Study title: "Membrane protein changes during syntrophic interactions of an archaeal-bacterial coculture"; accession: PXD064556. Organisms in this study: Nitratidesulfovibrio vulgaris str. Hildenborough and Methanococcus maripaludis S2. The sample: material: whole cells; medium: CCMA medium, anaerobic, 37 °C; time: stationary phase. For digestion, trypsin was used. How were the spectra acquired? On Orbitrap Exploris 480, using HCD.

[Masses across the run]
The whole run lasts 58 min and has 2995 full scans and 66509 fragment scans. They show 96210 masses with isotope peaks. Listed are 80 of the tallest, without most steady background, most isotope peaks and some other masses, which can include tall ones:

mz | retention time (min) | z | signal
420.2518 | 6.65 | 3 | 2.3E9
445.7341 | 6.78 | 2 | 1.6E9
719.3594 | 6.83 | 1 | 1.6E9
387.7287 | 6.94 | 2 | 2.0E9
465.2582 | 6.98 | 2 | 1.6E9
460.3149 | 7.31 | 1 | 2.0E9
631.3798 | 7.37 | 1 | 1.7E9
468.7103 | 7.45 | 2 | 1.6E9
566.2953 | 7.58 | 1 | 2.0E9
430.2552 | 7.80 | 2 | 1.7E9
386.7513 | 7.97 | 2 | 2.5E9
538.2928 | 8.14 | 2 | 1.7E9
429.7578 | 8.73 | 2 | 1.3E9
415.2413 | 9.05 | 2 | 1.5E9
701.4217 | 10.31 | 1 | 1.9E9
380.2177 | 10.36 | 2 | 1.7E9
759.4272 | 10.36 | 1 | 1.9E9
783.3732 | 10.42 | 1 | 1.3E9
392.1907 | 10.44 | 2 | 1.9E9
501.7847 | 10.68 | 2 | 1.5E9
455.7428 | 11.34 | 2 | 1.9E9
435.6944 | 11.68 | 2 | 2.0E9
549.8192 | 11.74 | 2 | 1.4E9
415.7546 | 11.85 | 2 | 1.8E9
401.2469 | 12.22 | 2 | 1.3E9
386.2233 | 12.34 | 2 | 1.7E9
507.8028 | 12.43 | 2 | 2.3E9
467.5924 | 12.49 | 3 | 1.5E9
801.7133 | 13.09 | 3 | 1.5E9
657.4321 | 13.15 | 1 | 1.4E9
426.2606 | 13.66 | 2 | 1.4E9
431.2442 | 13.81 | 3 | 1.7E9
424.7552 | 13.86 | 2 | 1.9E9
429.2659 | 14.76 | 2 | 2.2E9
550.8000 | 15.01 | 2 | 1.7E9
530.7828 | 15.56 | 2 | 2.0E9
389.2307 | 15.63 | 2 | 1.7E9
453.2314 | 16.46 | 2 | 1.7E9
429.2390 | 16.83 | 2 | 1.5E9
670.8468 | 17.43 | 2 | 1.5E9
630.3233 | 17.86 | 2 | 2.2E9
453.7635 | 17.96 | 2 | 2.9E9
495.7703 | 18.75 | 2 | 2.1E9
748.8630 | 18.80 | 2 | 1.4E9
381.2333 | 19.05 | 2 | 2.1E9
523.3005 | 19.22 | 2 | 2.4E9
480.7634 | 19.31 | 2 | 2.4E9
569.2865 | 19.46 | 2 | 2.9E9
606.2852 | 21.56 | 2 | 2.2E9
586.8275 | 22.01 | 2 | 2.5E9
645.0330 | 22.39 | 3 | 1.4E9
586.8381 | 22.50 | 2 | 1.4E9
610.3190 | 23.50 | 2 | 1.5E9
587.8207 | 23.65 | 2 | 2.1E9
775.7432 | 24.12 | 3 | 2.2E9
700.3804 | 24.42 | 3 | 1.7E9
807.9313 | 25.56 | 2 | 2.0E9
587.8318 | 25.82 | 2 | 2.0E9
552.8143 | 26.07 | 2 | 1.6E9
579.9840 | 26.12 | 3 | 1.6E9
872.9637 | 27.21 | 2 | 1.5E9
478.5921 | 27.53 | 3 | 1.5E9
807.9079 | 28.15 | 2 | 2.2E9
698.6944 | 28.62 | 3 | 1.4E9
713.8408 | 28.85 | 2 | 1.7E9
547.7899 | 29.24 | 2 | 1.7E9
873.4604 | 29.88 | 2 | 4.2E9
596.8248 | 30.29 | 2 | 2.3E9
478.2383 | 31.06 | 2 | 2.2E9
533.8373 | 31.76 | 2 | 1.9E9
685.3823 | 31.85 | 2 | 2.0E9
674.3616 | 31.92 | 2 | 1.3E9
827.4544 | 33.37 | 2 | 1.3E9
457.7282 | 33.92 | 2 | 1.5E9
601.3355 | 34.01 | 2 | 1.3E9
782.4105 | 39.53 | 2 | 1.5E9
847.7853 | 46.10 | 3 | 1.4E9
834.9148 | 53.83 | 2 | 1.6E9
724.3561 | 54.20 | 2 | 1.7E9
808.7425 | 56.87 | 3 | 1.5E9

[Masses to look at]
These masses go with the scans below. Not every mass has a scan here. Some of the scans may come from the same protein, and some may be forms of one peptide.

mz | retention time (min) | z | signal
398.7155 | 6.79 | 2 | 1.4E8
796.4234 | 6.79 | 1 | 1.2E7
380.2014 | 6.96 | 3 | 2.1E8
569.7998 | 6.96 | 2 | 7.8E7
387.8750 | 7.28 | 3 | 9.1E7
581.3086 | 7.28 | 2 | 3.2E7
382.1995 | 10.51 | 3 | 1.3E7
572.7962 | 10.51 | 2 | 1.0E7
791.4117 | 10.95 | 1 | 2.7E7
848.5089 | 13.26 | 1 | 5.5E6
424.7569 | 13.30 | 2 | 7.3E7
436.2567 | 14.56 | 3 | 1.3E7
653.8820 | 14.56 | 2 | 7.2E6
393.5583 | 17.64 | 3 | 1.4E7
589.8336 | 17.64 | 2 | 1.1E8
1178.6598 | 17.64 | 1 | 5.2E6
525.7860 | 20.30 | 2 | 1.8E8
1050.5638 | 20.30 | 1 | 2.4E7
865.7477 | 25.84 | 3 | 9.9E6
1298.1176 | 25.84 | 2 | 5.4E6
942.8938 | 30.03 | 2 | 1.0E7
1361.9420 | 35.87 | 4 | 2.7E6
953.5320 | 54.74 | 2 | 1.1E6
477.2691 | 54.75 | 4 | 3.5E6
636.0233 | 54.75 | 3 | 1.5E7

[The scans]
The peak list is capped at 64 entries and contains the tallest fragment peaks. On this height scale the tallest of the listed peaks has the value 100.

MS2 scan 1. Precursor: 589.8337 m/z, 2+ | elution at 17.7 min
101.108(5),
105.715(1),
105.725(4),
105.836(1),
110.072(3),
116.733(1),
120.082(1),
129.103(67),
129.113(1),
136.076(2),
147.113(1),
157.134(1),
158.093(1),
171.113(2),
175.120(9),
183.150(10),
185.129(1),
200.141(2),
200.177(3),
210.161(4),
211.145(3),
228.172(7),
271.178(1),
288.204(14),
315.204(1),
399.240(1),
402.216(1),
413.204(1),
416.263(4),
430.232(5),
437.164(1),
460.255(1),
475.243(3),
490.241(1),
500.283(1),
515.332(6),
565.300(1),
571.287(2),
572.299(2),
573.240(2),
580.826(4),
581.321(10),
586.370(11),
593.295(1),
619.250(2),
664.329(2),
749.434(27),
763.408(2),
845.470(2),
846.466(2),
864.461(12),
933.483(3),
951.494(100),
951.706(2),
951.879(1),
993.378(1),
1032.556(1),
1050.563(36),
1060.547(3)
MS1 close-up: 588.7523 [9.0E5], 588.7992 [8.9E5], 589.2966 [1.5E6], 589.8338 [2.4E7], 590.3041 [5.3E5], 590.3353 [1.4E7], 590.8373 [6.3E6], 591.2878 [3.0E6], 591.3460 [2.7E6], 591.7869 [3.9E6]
Best match: KVSDYAVQLR (99%)
From: Small ribosomal subunit protein uS4 (rpsD, Q72CF5, Nitratidesulfovibrio vulgaris)
Peak assignments: 101.108 a1; 129.113 immonium R; 136.076 immonium Y; 158.093 y1-NH3; 171.113 int AV; 175.120 y1; 200.177 a2; 210.161 b2-H2O; 211.145 b2-NH3; 228.172 b2; 271.178 y2-NH3; 288.204 y2; 315.204 b3; 399.240 y3-NH3; 413.204 b4-NH3; 416.263 y3; 430.232 b4; 515.332 y4; 565.300 a5; 580.826 p-H2O++; 581.321 p-NH3++; 586.370 y5; 593.295 b5; 664.329 b6; 749.434 y6; 763.408 b7; 864.461 y7; 933.483 y8-H2O; 951.494 y8; 1032.556 y9-H2O; 1050.563 y9

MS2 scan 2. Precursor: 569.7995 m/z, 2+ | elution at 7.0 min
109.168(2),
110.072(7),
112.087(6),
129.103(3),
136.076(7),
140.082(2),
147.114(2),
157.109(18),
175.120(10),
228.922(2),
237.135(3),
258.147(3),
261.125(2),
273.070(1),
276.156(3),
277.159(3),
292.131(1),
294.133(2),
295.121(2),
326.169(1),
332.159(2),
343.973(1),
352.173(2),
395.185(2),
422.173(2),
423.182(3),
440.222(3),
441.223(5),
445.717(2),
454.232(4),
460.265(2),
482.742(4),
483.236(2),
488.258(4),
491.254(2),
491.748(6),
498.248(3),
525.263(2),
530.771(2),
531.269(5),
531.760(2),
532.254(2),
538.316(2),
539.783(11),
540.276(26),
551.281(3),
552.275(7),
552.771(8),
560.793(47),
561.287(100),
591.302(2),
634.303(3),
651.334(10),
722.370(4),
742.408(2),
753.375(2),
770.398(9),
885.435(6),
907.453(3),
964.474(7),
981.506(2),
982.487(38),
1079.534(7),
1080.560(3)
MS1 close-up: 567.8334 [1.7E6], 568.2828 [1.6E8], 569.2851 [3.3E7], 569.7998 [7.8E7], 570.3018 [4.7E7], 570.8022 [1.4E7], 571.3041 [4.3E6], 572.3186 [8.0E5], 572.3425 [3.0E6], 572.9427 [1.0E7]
Best match: RPYAPGQHGR (99%)
From: Small ribosomal subunit protein uS4 (rpsD, Q72CF5, Nitratidesulfovibrio vulgaris)
Peak assignments: 110.072 immonium H; 112.087 immonium R-NH3; 136.076 immonium Y; 157.109 y1-H2O; 175.120 y1; 237.135 b2-NH3; 261.125 int PY; 326.169 y6++; 332.159 int PYA; 352.173 y3-NH3; 445.717 b8-NH3++; 454.232 b8++; 460.265 a4; 482.742 b9++; 483.236 y9-NH3++; 488.258 b4; 491.748 y9++; 560.793 p-H2O++; 561.287 p-NH3++; 634.303 y6-NH3; 651.334 y6; 722.370 y7; 753.375 b7-NH3; 770.398 b7; 885.435 y8; 907.453 b8; 964.474 b9; 982.487 y9

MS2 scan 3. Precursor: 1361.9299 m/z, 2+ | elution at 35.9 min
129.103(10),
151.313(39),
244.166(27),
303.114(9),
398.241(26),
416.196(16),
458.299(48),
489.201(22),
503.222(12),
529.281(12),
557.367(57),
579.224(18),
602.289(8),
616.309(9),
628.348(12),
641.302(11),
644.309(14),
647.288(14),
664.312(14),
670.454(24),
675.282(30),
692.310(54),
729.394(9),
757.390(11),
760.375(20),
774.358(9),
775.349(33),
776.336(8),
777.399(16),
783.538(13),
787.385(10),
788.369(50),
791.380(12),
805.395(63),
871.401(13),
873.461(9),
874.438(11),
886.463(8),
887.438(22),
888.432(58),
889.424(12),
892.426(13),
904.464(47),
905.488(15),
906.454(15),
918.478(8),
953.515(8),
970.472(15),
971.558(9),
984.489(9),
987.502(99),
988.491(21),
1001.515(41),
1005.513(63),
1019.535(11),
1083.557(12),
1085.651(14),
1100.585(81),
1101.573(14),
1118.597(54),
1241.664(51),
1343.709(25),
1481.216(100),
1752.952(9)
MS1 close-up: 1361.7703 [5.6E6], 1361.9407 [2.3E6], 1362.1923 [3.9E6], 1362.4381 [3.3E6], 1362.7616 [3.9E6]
Best match: no reliable match

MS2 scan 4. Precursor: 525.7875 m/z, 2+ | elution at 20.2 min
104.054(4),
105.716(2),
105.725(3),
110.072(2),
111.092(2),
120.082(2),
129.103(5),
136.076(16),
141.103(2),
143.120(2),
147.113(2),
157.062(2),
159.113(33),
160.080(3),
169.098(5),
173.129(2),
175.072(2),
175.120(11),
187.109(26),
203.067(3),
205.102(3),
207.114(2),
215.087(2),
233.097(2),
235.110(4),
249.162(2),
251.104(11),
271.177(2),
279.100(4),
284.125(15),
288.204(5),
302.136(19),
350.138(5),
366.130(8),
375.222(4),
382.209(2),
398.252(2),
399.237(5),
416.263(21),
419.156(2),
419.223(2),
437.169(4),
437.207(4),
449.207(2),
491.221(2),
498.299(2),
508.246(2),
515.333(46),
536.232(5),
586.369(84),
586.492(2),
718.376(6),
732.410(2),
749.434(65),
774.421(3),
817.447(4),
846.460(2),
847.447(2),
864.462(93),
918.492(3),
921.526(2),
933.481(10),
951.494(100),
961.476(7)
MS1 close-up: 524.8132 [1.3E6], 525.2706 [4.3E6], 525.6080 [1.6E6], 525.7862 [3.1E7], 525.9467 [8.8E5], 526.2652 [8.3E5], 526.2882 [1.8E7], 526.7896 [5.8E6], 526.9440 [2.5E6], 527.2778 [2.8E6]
Against scan 1, the neutral mass is about 128.09 Da lighter. Shared peaks include that scan's y1, y2, y3, y4, y5, y6, y7 and y8. Shifted by that mass: that scan's b3 to 187.109 (b2 here), b4 to 302.136 (b3 here), b6 to 536.232 (b5 here).
Best match: VSDYAVQLR (99%)
From: Small ribosomal subunit protein uS4 (rpsD, Q72CF5, Nitratidesulfovibrio vulgaris)
Peak assignments: 136.076 immonium Y; 159.113 a2; 169.098 b2-H2O; 175.072 int SD-CO; 175.120 y1; 187.109 b2; 203.067 int SD; 207.114 int YA-CO; 235.110 int YA; 251.104 int DY-CO; 271.177 y2-NH3; 279.100 int DY; 284.125 b3-H2O; 288.204 y2; 302.136 b3; 350.138 int DYA; 366.130 int SDY; 375.222 y6++; 398.252 y3-H2O; 399.237 y3-NH3; 416.263 y3; 437.169 int SDYA; 449.207 int DYAV; 508.246 a5; 515.333 y4; 536.232 b5; 586.369 y5; 732.410 y6-NH3; 749.434 y6; 864.462 y7; 933.481 y8-H2O; 951.494 y8

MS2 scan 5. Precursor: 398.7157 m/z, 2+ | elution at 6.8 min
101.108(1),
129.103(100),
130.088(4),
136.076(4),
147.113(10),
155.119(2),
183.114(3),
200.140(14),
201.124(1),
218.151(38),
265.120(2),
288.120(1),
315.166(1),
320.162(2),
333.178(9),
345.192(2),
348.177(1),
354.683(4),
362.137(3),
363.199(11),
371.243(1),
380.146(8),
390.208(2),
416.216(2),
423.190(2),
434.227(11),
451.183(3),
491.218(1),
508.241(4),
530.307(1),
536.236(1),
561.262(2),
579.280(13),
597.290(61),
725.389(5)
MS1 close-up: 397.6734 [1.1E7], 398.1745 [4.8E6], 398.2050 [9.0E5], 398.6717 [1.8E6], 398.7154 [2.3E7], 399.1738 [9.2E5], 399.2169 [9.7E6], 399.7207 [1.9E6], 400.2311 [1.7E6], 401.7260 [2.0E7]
Best match: AKYTDAK (99%)
From: Small ribosomal subunit protein uS4 (rpsD, Q72CF5, Nitratidesulfovibrio vulgaris)
Peak assignments: 101.108 immonium K; 129.103 y1-H2O; 130.088 y1-NH3; 136.076 immonium Y; 147.113 y1; 183.114 b2-NH3; 200.140 b2; 201.124 y2-NH3; 218.151 y2; 265.120 int YT; 288.120 int TDA; 315.166 y3-H2O; 333.178 y3; 345.192 b3-H2O; 354.683 y6-NH3++; 362.137 int YTD-H2O; 380.146 int YTD; 416.216 y4-H2O; 434.227 y4; 451.183 int YTDA; 508.241 int KYTD; 579.280 b5; 597.290 y5; 725.389 y6

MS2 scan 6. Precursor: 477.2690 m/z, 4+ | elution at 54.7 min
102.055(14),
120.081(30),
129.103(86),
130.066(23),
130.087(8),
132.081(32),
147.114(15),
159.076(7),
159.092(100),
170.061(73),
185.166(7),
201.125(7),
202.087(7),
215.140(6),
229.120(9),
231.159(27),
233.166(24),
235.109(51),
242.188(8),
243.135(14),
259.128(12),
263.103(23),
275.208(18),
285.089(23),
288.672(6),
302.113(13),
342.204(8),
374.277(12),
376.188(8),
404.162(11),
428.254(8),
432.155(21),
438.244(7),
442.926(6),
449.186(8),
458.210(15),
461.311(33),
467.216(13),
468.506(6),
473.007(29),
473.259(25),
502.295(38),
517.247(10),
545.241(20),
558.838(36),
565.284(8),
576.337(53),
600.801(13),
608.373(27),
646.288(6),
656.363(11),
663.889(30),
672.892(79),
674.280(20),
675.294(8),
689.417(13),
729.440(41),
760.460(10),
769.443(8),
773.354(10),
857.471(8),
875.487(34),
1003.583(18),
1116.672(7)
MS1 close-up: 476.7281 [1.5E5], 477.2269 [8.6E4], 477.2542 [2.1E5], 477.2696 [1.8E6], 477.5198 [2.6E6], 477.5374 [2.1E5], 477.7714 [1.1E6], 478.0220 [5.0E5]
Best match: WDFIEVLKDALDSVKK (99%)
From: CBS domain-containing protein (MMP1016, Q6LYH5, Methanococcus maripaludis)
Peak assignments: 102.055 immonium E; 120.081 immonium F; 129.103 y1-H2O; 130.087 y1-NH3; 147.114 y1; 159.092 immonium W; 201.125 int EV-CO; 215.140 int IE-CO; 229.120 int EV; 231.159 y4++; 235.109 int DF-CO; 242.188 int LK; 243.135 int IE; 263.103 int DF; 275.208 y2; 288.672 y5++; 302.113 b2; 342.204 int IEV; 374.277 y3; 376.188 int DFI; 428.254 int LKDA; 438.244 y8++; 449.186 b3; 461.311 y4; 473.007 p-NH3++++; 473.259 p-NH3++++ M+1; 502.295 y9++; 558.838 y10++; 565.284 b9-NH3++; 576.337 y5; 600.801 b10-NH3++; 608.373 y11++; 663.889 y12-H2O++; 672.892 y12++; 689.417 y6; 729.440 y13++; 760.460 y7; 857.471 y8-H2O; 875.487 y8; 1003.583 y9; 1116.672 y10

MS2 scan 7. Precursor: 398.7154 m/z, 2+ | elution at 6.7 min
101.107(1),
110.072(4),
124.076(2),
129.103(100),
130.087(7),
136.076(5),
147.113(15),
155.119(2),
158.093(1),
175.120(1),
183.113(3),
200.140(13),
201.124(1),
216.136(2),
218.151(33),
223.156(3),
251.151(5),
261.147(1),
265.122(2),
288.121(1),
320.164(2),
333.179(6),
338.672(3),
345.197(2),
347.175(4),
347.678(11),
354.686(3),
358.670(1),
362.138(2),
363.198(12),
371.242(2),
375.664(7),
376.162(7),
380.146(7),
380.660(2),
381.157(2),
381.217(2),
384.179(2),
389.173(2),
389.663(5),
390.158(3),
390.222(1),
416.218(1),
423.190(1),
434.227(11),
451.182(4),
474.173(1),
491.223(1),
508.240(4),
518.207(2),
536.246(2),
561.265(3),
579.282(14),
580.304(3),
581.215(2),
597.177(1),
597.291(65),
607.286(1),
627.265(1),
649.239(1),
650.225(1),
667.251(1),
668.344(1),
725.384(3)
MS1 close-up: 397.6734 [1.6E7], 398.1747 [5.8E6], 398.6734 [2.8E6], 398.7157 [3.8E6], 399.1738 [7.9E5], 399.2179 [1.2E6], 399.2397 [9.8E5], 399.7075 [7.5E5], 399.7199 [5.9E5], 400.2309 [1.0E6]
Same precursor as scan 5 and at about the same time. The peaks in common include scan 5's b2, b5, y1, y2, y3, y4, y5 and y6.
Best match: AKYTDAK (99%)
From: Small ribosomal subunit protein uS4 (rpsD, Q72CF5, Nitratidesulfovibrio vulgaris)
Peak assignments: 101.107 immonium K; 129.103 y1-H2O; 130.087 y1-NH3; 136.076 immonium Y; 147.113 y1; 183.113 b2-NH3; 200.140 b2; 201.124 y2-NH3; 218.151 y2; 265.122 int YT; 288.121 int TDA; 333.179 y3; 345.197 b3-H2O; 354.686 y6-NH3++; 362.138 int YTD-H2O; 380.146 int YTD; 416.218 y4-H2O; 434.227 y4; 451.182 int YTDA; 508.240 int KYTD; 561.265 b5-H2O; 579.282 b5; 597.291 y5; 725.384 y6

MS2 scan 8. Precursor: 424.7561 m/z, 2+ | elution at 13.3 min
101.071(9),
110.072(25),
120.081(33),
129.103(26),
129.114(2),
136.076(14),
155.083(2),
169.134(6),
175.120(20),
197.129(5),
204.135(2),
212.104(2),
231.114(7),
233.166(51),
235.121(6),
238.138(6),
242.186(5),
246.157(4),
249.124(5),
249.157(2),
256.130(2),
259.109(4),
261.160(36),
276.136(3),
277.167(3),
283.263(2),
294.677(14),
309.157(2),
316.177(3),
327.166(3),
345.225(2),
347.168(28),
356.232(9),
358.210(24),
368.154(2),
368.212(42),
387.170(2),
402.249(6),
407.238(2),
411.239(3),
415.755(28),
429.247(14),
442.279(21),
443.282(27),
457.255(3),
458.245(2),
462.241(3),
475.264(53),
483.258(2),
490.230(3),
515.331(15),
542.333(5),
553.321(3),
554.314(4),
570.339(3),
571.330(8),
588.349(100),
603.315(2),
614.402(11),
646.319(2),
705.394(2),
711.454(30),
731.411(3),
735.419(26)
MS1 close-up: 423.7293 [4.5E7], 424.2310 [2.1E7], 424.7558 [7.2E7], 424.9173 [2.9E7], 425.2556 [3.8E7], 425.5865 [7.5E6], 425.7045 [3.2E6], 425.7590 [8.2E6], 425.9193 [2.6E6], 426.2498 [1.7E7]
Best match: LFLKGDR (95%)
From: Small ribosomal subunit protein uS4 (rpsD, Q72CF5, Nitratidesulfovibrio vulgaris)
Peak assignments: 120.081 immonium F; 129.114 immonium R; 175.120 y1; 233.166 a2; 238.138 y4++; 242.186 int LK; 261.160 b2; 294.677 y5++; 347.168 y3; 356.232 b3-H2O; 368.212 y6++; 457.255 y4-H2O; 475.264 y4; 542.333 b5-NH3; 570.339 y5-H2O; 588.349 y5; 735.419 y6
Probable co-eluting peptide: HPVIGIGR, charge 2, m/z 424.76; its peaks: 235.121 b2; 345.225 y3; 402.249 y4; 515.331 y5; 614.402 y6; 711.454 y7

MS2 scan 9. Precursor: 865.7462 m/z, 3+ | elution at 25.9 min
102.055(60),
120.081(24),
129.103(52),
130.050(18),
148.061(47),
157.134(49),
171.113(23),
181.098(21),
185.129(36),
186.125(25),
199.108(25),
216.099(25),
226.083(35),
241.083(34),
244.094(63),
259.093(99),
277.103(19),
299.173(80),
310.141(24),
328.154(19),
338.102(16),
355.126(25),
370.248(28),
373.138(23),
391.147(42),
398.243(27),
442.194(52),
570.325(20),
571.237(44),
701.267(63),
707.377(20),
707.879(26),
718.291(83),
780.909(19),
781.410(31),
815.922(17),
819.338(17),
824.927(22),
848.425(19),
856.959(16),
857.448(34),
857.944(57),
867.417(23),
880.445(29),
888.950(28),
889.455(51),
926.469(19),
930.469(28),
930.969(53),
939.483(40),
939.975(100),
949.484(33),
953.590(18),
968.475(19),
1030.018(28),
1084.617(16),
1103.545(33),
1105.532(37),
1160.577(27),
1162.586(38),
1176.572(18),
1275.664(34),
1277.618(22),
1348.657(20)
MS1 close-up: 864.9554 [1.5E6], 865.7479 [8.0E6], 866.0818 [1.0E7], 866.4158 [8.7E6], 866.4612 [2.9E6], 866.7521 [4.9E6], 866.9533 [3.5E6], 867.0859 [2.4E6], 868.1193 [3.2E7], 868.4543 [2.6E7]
Best match: ALNVGKKEIMAEEFSETPTENEE (99%)
From: CBS domain-containing protein (MMP1016, Q6LYH5, Methanococcus maripaludis)
Peak assignments: 102.055 immonium E; 120.081 immonium F; 130.050 y1-H2O; 148.061 y1; 157.134 a2; 171.113 int TP-CO; 181.098 int TP-H2O; 185.129 b2; 186.125 int GK; 199.108 int TP; 216.099 int EN-CO; 226.083 int EN-H2O; 244.094 int EN; 259.093 y2-H2O; 277.103 y2; 299.173 b3; 310.141 int ETP-H2O; 328.154 int ETP; 370.248 a4; 373.138 y3-H2O; 391.147 y3; 398.243 b4; 442.194 int PTEN; 571.237 int PTENE; 701.267 y6-NH3; 707.377 b13++; 707.879 b13++ M+1; 718.291 y6; 780.909 b14++; 781.410 b14++ M+1; 815.922 b15-NH3++; 819.338 y7; 880.445 b16-NH3++; 888.950 b16++; 889.455 b16++ M+1; 930.469 b17-H2O++; 930.969 b17-NH3++; 939.483 b17++; 953.590 b9; 1030.018 b19-NH3++; 1084.617 b10

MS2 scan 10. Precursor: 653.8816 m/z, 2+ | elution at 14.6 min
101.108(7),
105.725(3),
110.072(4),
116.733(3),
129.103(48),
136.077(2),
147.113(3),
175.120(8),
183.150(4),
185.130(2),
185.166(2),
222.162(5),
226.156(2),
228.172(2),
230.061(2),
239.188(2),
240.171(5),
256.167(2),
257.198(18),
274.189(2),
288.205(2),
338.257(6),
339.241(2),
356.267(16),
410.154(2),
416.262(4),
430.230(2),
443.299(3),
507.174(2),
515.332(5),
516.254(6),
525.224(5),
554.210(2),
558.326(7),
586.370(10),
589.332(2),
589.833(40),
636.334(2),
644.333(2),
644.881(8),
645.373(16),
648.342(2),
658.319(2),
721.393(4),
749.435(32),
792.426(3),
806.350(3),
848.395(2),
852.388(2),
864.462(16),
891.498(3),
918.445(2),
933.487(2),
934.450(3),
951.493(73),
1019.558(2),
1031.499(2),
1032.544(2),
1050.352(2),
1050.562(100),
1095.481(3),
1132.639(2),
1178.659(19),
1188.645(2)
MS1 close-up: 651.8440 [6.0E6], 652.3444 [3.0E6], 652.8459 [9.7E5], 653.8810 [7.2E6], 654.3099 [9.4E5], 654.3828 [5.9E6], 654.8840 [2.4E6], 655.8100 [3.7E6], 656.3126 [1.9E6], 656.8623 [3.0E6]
Compared with scan 1, the neutral mass is about 128.10 Da heavier. The peaks in common include scan 1's y2, y3, y4, y5, y6, y7, y8 and y9. Moved by the same mass: that scan's b2 to 356.267 (b3 here), b3 to 443.299 (b4 here), b4 to 558.326 (b5 here), b5 to 721.393 (b6 here), b6 to 792.426 (b7 here).
Best match: KKVSDYAVQLR (99%)
From: Small ribosomal subunit protein uS4 (rpsD, Q72CF5, Nitratidesulfovibrio vulgaris)
Peak assignments: 101.108 a1; 136.077 immonium Y; 175.120 y1; 228.172 int KV; 239.188 b2-H2O; 240.171 b2-NH3; 257.198 b2; 288.205 y2; 338.257 b3-H2O; 339.241 b3-NH3; 356.267 b3; 416.262 y3; 430.230 int KVSD; 443.299 b4; 515.332 y4; 558.326 b5; 586.370 y5; 589.833 y10++; 644.881 p-H2O++; 645.373 p-NH3++; 721.393 b6; 749.435 y6; 792.426 b7; 864.462 y7; 891.498 b8; 933.487 y8-H2O; 951.493 y8; 1019.558 b9; 1032.544 y9-H2O; 1050.562 y9; 1132.639 b10; 1178.659 y10

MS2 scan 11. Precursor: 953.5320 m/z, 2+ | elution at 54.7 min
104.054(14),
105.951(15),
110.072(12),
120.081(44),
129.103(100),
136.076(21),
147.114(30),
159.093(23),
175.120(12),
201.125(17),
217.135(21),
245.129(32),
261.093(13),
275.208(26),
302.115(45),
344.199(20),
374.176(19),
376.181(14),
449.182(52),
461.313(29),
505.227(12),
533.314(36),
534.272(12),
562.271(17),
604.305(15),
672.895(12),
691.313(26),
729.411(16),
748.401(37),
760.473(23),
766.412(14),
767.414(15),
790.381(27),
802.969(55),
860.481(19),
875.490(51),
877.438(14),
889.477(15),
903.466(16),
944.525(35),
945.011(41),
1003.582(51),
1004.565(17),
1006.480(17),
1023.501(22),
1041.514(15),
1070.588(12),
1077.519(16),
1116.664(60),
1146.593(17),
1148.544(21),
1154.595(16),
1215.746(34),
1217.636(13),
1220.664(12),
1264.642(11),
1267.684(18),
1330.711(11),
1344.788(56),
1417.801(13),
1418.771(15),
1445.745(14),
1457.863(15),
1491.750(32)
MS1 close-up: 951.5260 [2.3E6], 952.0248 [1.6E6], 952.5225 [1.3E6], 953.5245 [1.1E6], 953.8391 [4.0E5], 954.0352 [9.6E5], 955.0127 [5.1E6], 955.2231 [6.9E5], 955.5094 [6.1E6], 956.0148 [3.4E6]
The same neutral mass as scan 6, at another charge and at about the same time. Shared peaks include scan 6's y1, y2, y4, y7, y8, y9, y10 and y12++.
Best match: WDFIEVLKDALDSVKK (90%)
From: CBS domain-containing protein (MMP1016, Q6LYH5, Methanococcus maripaludis)
Peak assignments: 120.081 immonium F; 129.103 y1-H2O; 147.114 y1; 159.093 immonium W; 275.208 y2; 302.115 b2; 449.182 b3; 461.313 y4; 534.272 a4; 562.271 b4; 672.895 y12++; 691.313 b5; 760.473 y7; 790.381 b6; 802.969 y14++; 860.481 y15++; 875.490 y8; 903.466 b7; 944.525 p-H2O++; 945.011 p-NH3++; 1003.582 y9; 1116.664 y10; 1146.593 b9; 1215.746 y11; 1217.636 b10; 1330.711 b11; 1344.788 y12; 1445.745 b12; 1457.863 y13
Probable co-eluting peptide: APILDGAQMGSLLVPFVAAEEPFDEIK, charge 3, m/z 953.17; its peaks: 766.412 b8; 877.438 y7; 1006.480 y8; 1041.514 b11; 1077.519 y9; 1154.595 b12; 1267.684 b13; 1491.750 y13

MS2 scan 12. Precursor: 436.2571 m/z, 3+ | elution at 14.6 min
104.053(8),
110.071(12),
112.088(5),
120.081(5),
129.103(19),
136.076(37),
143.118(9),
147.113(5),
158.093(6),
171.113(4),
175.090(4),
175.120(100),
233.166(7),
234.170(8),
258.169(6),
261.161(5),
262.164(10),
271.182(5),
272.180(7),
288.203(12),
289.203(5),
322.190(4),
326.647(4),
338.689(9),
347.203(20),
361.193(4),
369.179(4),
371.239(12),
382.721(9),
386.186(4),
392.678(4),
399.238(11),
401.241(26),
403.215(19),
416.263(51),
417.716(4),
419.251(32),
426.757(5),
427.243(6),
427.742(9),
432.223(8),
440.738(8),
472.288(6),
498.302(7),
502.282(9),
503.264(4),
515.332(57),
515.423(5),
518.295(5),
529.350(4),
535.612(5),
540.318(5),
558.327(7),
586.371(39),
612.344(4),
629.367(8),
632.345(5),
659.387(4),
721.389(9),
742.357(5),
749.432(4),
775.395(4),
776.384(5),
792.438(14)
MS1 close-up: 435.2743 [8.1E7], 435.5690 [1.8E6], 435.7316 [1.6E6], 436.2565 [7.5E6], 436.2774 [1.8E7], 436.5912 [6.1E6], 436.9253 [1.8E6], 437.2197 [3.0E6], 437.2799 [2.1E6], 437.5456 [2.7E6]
Same neutral mass as scan 10, at another charge and at about the same time. Shared peaks include scan 10's b5, b6, y1, y2, y3, y4, y5 and y6.
Best match: KKVSDYAVQLR (99%)
From: Small ribosomal subunit protein uS4 (rpsD, Q72CF5, Nitratidesulfovibrio vulgaris)
Peak assignments: 112.088 immonium R-NH3; 129.103 b2++; 136.076 immonium Y; 143.118 int AV-CO; 158.093 y1-NH3; 171.113 int AV; 175.120 y1; 258.169 y4++; 271.182 y2-NH3; 288.203 y2; 399.238 y3-NH3; 416.263 y3; 498.302 y4-NH3; 515.332 y4; 540.318 b5-H2O; 558.327 b5; 586.371 y5; 721.389 b6; 749.432 y6; 775.395 b7-NH3

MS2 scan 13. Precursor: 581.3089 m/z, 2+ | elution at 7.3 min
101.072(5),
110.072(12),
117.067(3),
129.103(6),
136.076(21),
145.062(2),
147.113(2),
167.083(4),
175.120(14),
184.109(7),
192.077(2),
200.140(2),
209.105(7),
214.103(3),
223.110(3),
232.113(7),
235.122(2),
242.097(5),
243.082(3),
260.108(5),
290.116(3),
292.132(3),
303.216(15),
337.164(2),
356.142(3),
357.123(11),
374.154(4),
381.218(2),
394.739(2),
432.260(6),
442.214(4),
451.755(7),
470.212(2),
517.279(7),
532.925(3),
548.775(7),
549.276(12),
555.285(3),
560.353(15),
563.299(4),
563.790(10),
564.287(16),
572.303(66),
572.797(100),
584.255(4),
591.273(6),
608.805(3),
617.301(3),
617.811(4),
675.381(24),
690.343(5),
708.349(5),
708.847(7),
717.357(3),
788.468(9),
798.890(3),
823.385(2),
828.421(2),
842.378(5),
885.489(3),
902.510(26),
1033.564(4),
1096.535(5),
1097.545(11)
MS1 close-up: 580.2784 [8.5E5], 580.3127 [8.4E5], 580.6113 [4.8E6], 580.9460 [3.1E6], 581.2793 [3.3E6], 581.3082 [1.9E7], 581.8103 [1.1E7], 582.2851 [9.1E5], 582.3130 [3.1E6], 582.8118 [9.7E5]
Best match: QMNIDKEKR (99%)
From: CBS domain-containing protein (MMP1016, Q6LYH5, Methanococcus maripaludis)
Peak assignments: 101.072 a1; 175.120 y1; 232.113 a2; 242.097 b2-H2O; 243.082 b2-NH3; 260.108 b2; 303.216 y2; 356.142 b3-H2O; 357.123 b3-NH3; 374.154 b3; 394.739 y6++; 432.260 y3; 451.755 y7++; 470.212 b4-NH3; 517.279 y8++; 560.353 y4; 572.303 p-H2O++; 572.797 p-NH3++; 584.255 b5-H2O; 675.381 y5; 788.468 y6; 842.378 b7-NH3; 885.489 y7-NH3; 902.510 y7; 1033.564 y8

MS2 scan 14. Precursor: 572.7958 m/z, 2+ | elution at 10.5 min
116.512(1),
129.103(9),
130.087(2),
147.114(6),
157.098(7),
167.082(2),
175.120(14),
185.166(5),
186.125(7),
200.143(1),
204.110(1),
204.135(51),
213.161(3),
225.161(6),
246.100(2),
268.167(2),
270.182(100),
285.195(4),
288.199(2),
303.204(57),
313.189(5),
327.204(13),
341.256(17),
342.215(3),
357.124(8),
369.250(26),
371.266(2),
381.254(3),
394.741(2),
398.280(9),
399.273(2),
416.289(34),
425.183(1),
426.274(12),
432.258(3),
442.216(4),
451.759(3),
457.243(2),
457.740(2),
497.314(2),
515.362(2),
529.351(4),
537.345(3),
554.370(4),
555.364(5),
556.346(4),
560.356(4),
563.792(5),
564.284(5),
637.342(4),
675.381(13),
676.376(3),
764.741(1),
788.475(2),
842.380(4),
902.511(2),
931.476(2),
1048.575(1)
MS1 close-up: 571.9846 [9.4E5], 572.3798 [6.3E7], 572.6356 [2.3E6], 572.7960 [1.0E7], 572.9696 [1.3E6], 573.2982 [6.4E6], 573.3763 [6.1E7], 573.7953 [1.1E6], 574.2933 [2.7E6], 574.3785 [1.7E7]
Against scan 13, this peptide measures about 17.03 Da lighter. The peaks in common include scan 13's y1, y3, y4, y5, y6, y6++, y7 and y7++. Moved by the same mass: scan 13's b3 to 357.124.
Best match: (-17.03)-QMNIDKEKR (90%)
From: CBS domain-containing protein (MMP1016, Q6LYH5, Methanococcus maripaludis)
Peak assignments: 175.120 y1; 357.124 b3; 394.741 y6++; 432.258 y3; 451.759 y7++; 560.356 y4; 563.792 p-H2O++; 564.284 p-NH3++; 675.381 y5; 788.475 y6; 842.380 b7; 902.511 y7

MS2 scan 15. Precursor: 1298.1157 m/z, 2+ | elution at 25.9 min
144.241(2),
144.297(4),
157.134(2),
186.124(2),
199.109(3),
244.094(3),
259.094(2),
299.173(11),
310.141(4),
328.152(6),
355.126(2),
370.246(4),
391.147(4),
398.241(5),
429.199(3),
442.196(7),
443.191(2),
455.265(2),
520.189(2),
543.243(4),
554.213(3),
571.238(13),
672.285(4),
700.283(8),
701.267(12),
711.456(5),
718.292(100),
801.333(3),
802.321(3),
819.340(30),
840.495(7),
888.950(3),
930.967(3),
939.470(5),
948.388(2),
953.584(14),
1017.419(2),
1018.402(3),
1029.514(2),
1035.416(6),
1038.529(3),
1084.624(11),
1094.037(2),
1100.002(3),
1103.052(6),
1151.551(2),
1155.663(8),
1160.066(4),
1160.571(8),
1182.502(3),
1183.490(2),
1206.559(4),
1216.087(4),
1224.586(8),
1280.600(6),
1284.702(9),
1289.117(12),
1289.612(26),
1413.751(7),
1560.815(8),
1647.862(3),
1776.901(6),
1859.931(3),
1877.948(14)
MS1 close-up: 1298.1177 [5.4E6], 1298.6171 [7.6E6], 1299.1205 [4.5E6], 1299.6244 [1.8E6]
The same neutral mass as scan 9, at another charge and at about the same time. Shared peaks include that scan's b4, b9, b10, b16++, b17++, y3, y6 and y7.
Best match: ALNVGKKEIMAEEFSETPTENEE (99%)
From: CBS domain-containing protein (MMP1016, Q6LYH5, Methanococcus maripaludis)
Peak assignments: 157.134 a2; 186.124 int GK; 199.109 int TP; 244.094 int EN; 259.094 y2-H2O; 299.173 b3; 310.141 int ETP-H2O; 328.152 int ETP; 370.246 a4; 391.147 y3; 398.241 b4; 429.199 int ETPT; 442.196 int PTEN; 455.265 b5; 520.189 y4; 571.238 int PTENE; 700.283 y6-H2O; 701.267 y6-NH3; 711.456 b7; 718.292 y6; 801.333 y7-H2O; 802.321 y7-NH3; 819.340 y7; 840.495 b8; 888.950 b16++; 930.967 b17-NH3++; 939.470 b17++; 948.388 y8; 953.584 b9; 1017.419 y9-H2O; 1018.402 y9-NH3; 1029.514 b19-H2O++; 1035.416 y9; 1038.529 b19++; 1084.624 b10; 1094.037 b20-H2O++; 1103.052 b20++; 1151.551 b21-NH3++; 1155.663 b11; 1160.066 b21++; 1160.571 b21++ M+1; 1182.502 y10; 1216.087 b22-NH3++; 1224.586 b22++; 1284.702 b12; 1289.117 p-H2O++; 1289.612 p-NH3++; 1413.751 b13; 1560.815 b14; 1647.862 b15; 1776.901 b16; 1859.931 b17-H2O; 1877.948 b17

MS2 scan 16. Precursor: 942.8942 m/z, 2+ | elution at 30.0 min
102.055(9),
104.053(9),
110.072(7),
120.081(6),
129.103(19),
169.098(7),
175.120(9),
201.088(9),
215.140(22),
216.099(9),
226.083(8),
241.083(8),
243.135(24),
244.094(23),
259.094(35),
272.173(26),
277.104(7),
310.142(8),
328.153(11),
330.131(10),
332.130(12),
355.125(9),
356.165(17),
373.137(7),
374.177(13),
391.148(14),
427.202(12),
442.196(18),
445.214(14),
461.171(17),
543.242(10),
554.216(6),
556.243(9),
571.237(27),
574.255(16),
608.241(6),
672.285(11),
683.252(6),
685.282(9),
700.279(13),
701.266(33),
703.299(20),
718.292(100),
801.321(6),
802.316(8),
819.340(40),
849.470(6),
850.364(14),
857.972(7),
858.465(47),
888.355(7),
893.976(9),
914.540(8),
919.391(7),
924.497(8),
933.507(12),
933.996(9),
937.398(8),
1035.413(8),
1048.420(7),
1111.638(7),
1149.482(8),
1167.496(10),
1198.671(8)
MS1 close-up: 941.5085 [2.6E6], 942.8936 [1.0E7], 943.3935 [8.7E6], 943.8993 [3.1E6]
Against scan 9, this peptide measures about 710.44 Da lighter. The peaks in common include scan 9's y2, y3, y6 and y7. Shifted by that mass: scan 9's b10 to 374.177 (b3 here).
Best match: EIMAEEFSETPTENEE (99%)
From: CBS domain-containing protein (MMP1016, Q6LYH5, Methanococcus maripaludis)
Peak assignments: 102.055 a1; 104.053 immonium M; 120.081 immonium F; 201.088 int AE; 215.140 a2; 216.099 int EN-CO; 226.083 int EN-H2O; 243.135 b2; 244.094 int EN; 259.094 y2-H2O; 277.104 y2; 310.142 int ETP-H2O; 328.153 int ETP; 330.131 int AEE; 332.130 int MAE; 356.165 b3-H2O; 373.137 y3-H2O; 374.177 b3; 391.148 y3; 427.202 b4-H2O; 442.196 int PTEN; 445.214 b4; 461.171 int MAEE; 556.243 b5-H2O; 571.237 int PTENE; 574.255 b5; 685.282 b6-H2O; 700.279 y6-H2O; 701.266 y6-NH3; 703.299 b6; 718.292 y6; 801.321 y7-H2O; 802.316 y7-NH3; 819.340 y7; 850.364 b7; 919.391 b8-H2O; 937.398 b8; 1035.413 y9; 1149.482 b10-H2O; 1167.496 b10

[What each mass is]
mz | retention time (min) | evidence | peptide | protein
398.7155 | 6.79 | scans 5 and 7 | AKYTDAK | rpsD
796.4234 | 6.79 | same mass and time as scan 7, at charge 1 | AKYTDAK | rpsD
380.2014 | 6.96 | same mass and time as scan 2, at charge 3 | RPYAPGQHGR | rpsD
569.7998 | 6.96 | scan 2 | RPYAPGQHGR | rpsD
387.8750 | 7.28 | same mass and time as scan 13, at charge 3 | QMNIDKEKR | CBS domain-containing protein (Q6LYH5)
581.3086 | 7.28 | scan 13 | QMNIDKEKR | CBS domain-containing protein (Q6LYH5)
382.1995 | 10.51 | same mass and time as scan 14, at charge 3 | (-17.03)-QMNIDKEKR | CBS domain-containing protein (Q6LYH5)
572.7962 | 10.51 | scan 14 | (-17.03)-QMNIDKEKR | CBS domain-containing protein (Q6LYH5)
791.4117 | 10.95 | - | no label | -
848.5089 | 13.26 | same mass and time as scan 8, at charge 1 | LFLKGDR | rpsD
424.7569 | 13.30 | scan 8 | LFLKGDR | rpsD
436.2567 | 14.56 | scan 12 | KKVSDYAVQLR | rpsD
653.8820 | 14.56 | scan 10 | KKVSDYAVQLR | rpsD
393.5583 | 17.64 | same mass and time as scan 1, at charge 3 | KVSDYAVQLR | rpsD
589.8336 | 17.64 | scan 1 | KVSDYAVQLR | rpsD
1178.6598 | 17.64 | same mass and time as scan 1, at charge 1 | KVSDYAVQLR | rpsD
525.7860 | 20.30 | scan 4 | VSDYAVQLR | rpsD
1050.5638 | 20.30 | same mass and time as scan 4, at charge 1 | VSDYAVQLR | rpsD
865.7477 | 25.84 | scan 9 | ALNVGKKEIMAEEFSETPTENEE | CBS domain-containing protein (Q6LYH5)
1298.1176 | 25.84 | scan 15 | ALNVGKKEIMAEEFSETPTENEE | CBS domain-containing protein (Q6LYH5)
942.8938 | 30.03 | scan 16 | EIMAEEFSETPTENEE | CBS domain-containing protein (Q6LYH5)
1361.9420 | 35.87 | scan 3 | no label | -
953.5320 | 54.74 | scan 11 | WDFIEVLKDALDSVKK | CBS domain-containing protein (Q6LYH5)
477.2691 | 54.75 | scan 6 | WDFIEVLKDALDSVKK | CBS domain-containing protein (Q6LYH5)
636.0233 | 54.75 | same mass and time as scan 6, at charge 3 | WDFIEVLKDALDSVKK | CBS domain-containing protein (Q6LYH5)

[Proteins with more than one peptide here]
- Scans 1, 2, 4, 5, 7, 8, 10 and 12: 6 peptides of Small ribosomal subunit protein uS4 (rpsD, Q72CF5, Nitratidesulfovibrio vulgaris). These scans cover residues 2-8, 19-25, 36-45 and 48-58 of its 208 residues.
- Scans 6, 9, 11, 13, 14, 15 and 16: 4 peptides of CBS domain-containing protein (MMP1016, Q6LYH5, Methanococcus maripaludis). These scans cover residues 363-387 and 391-413 of its 413 residues.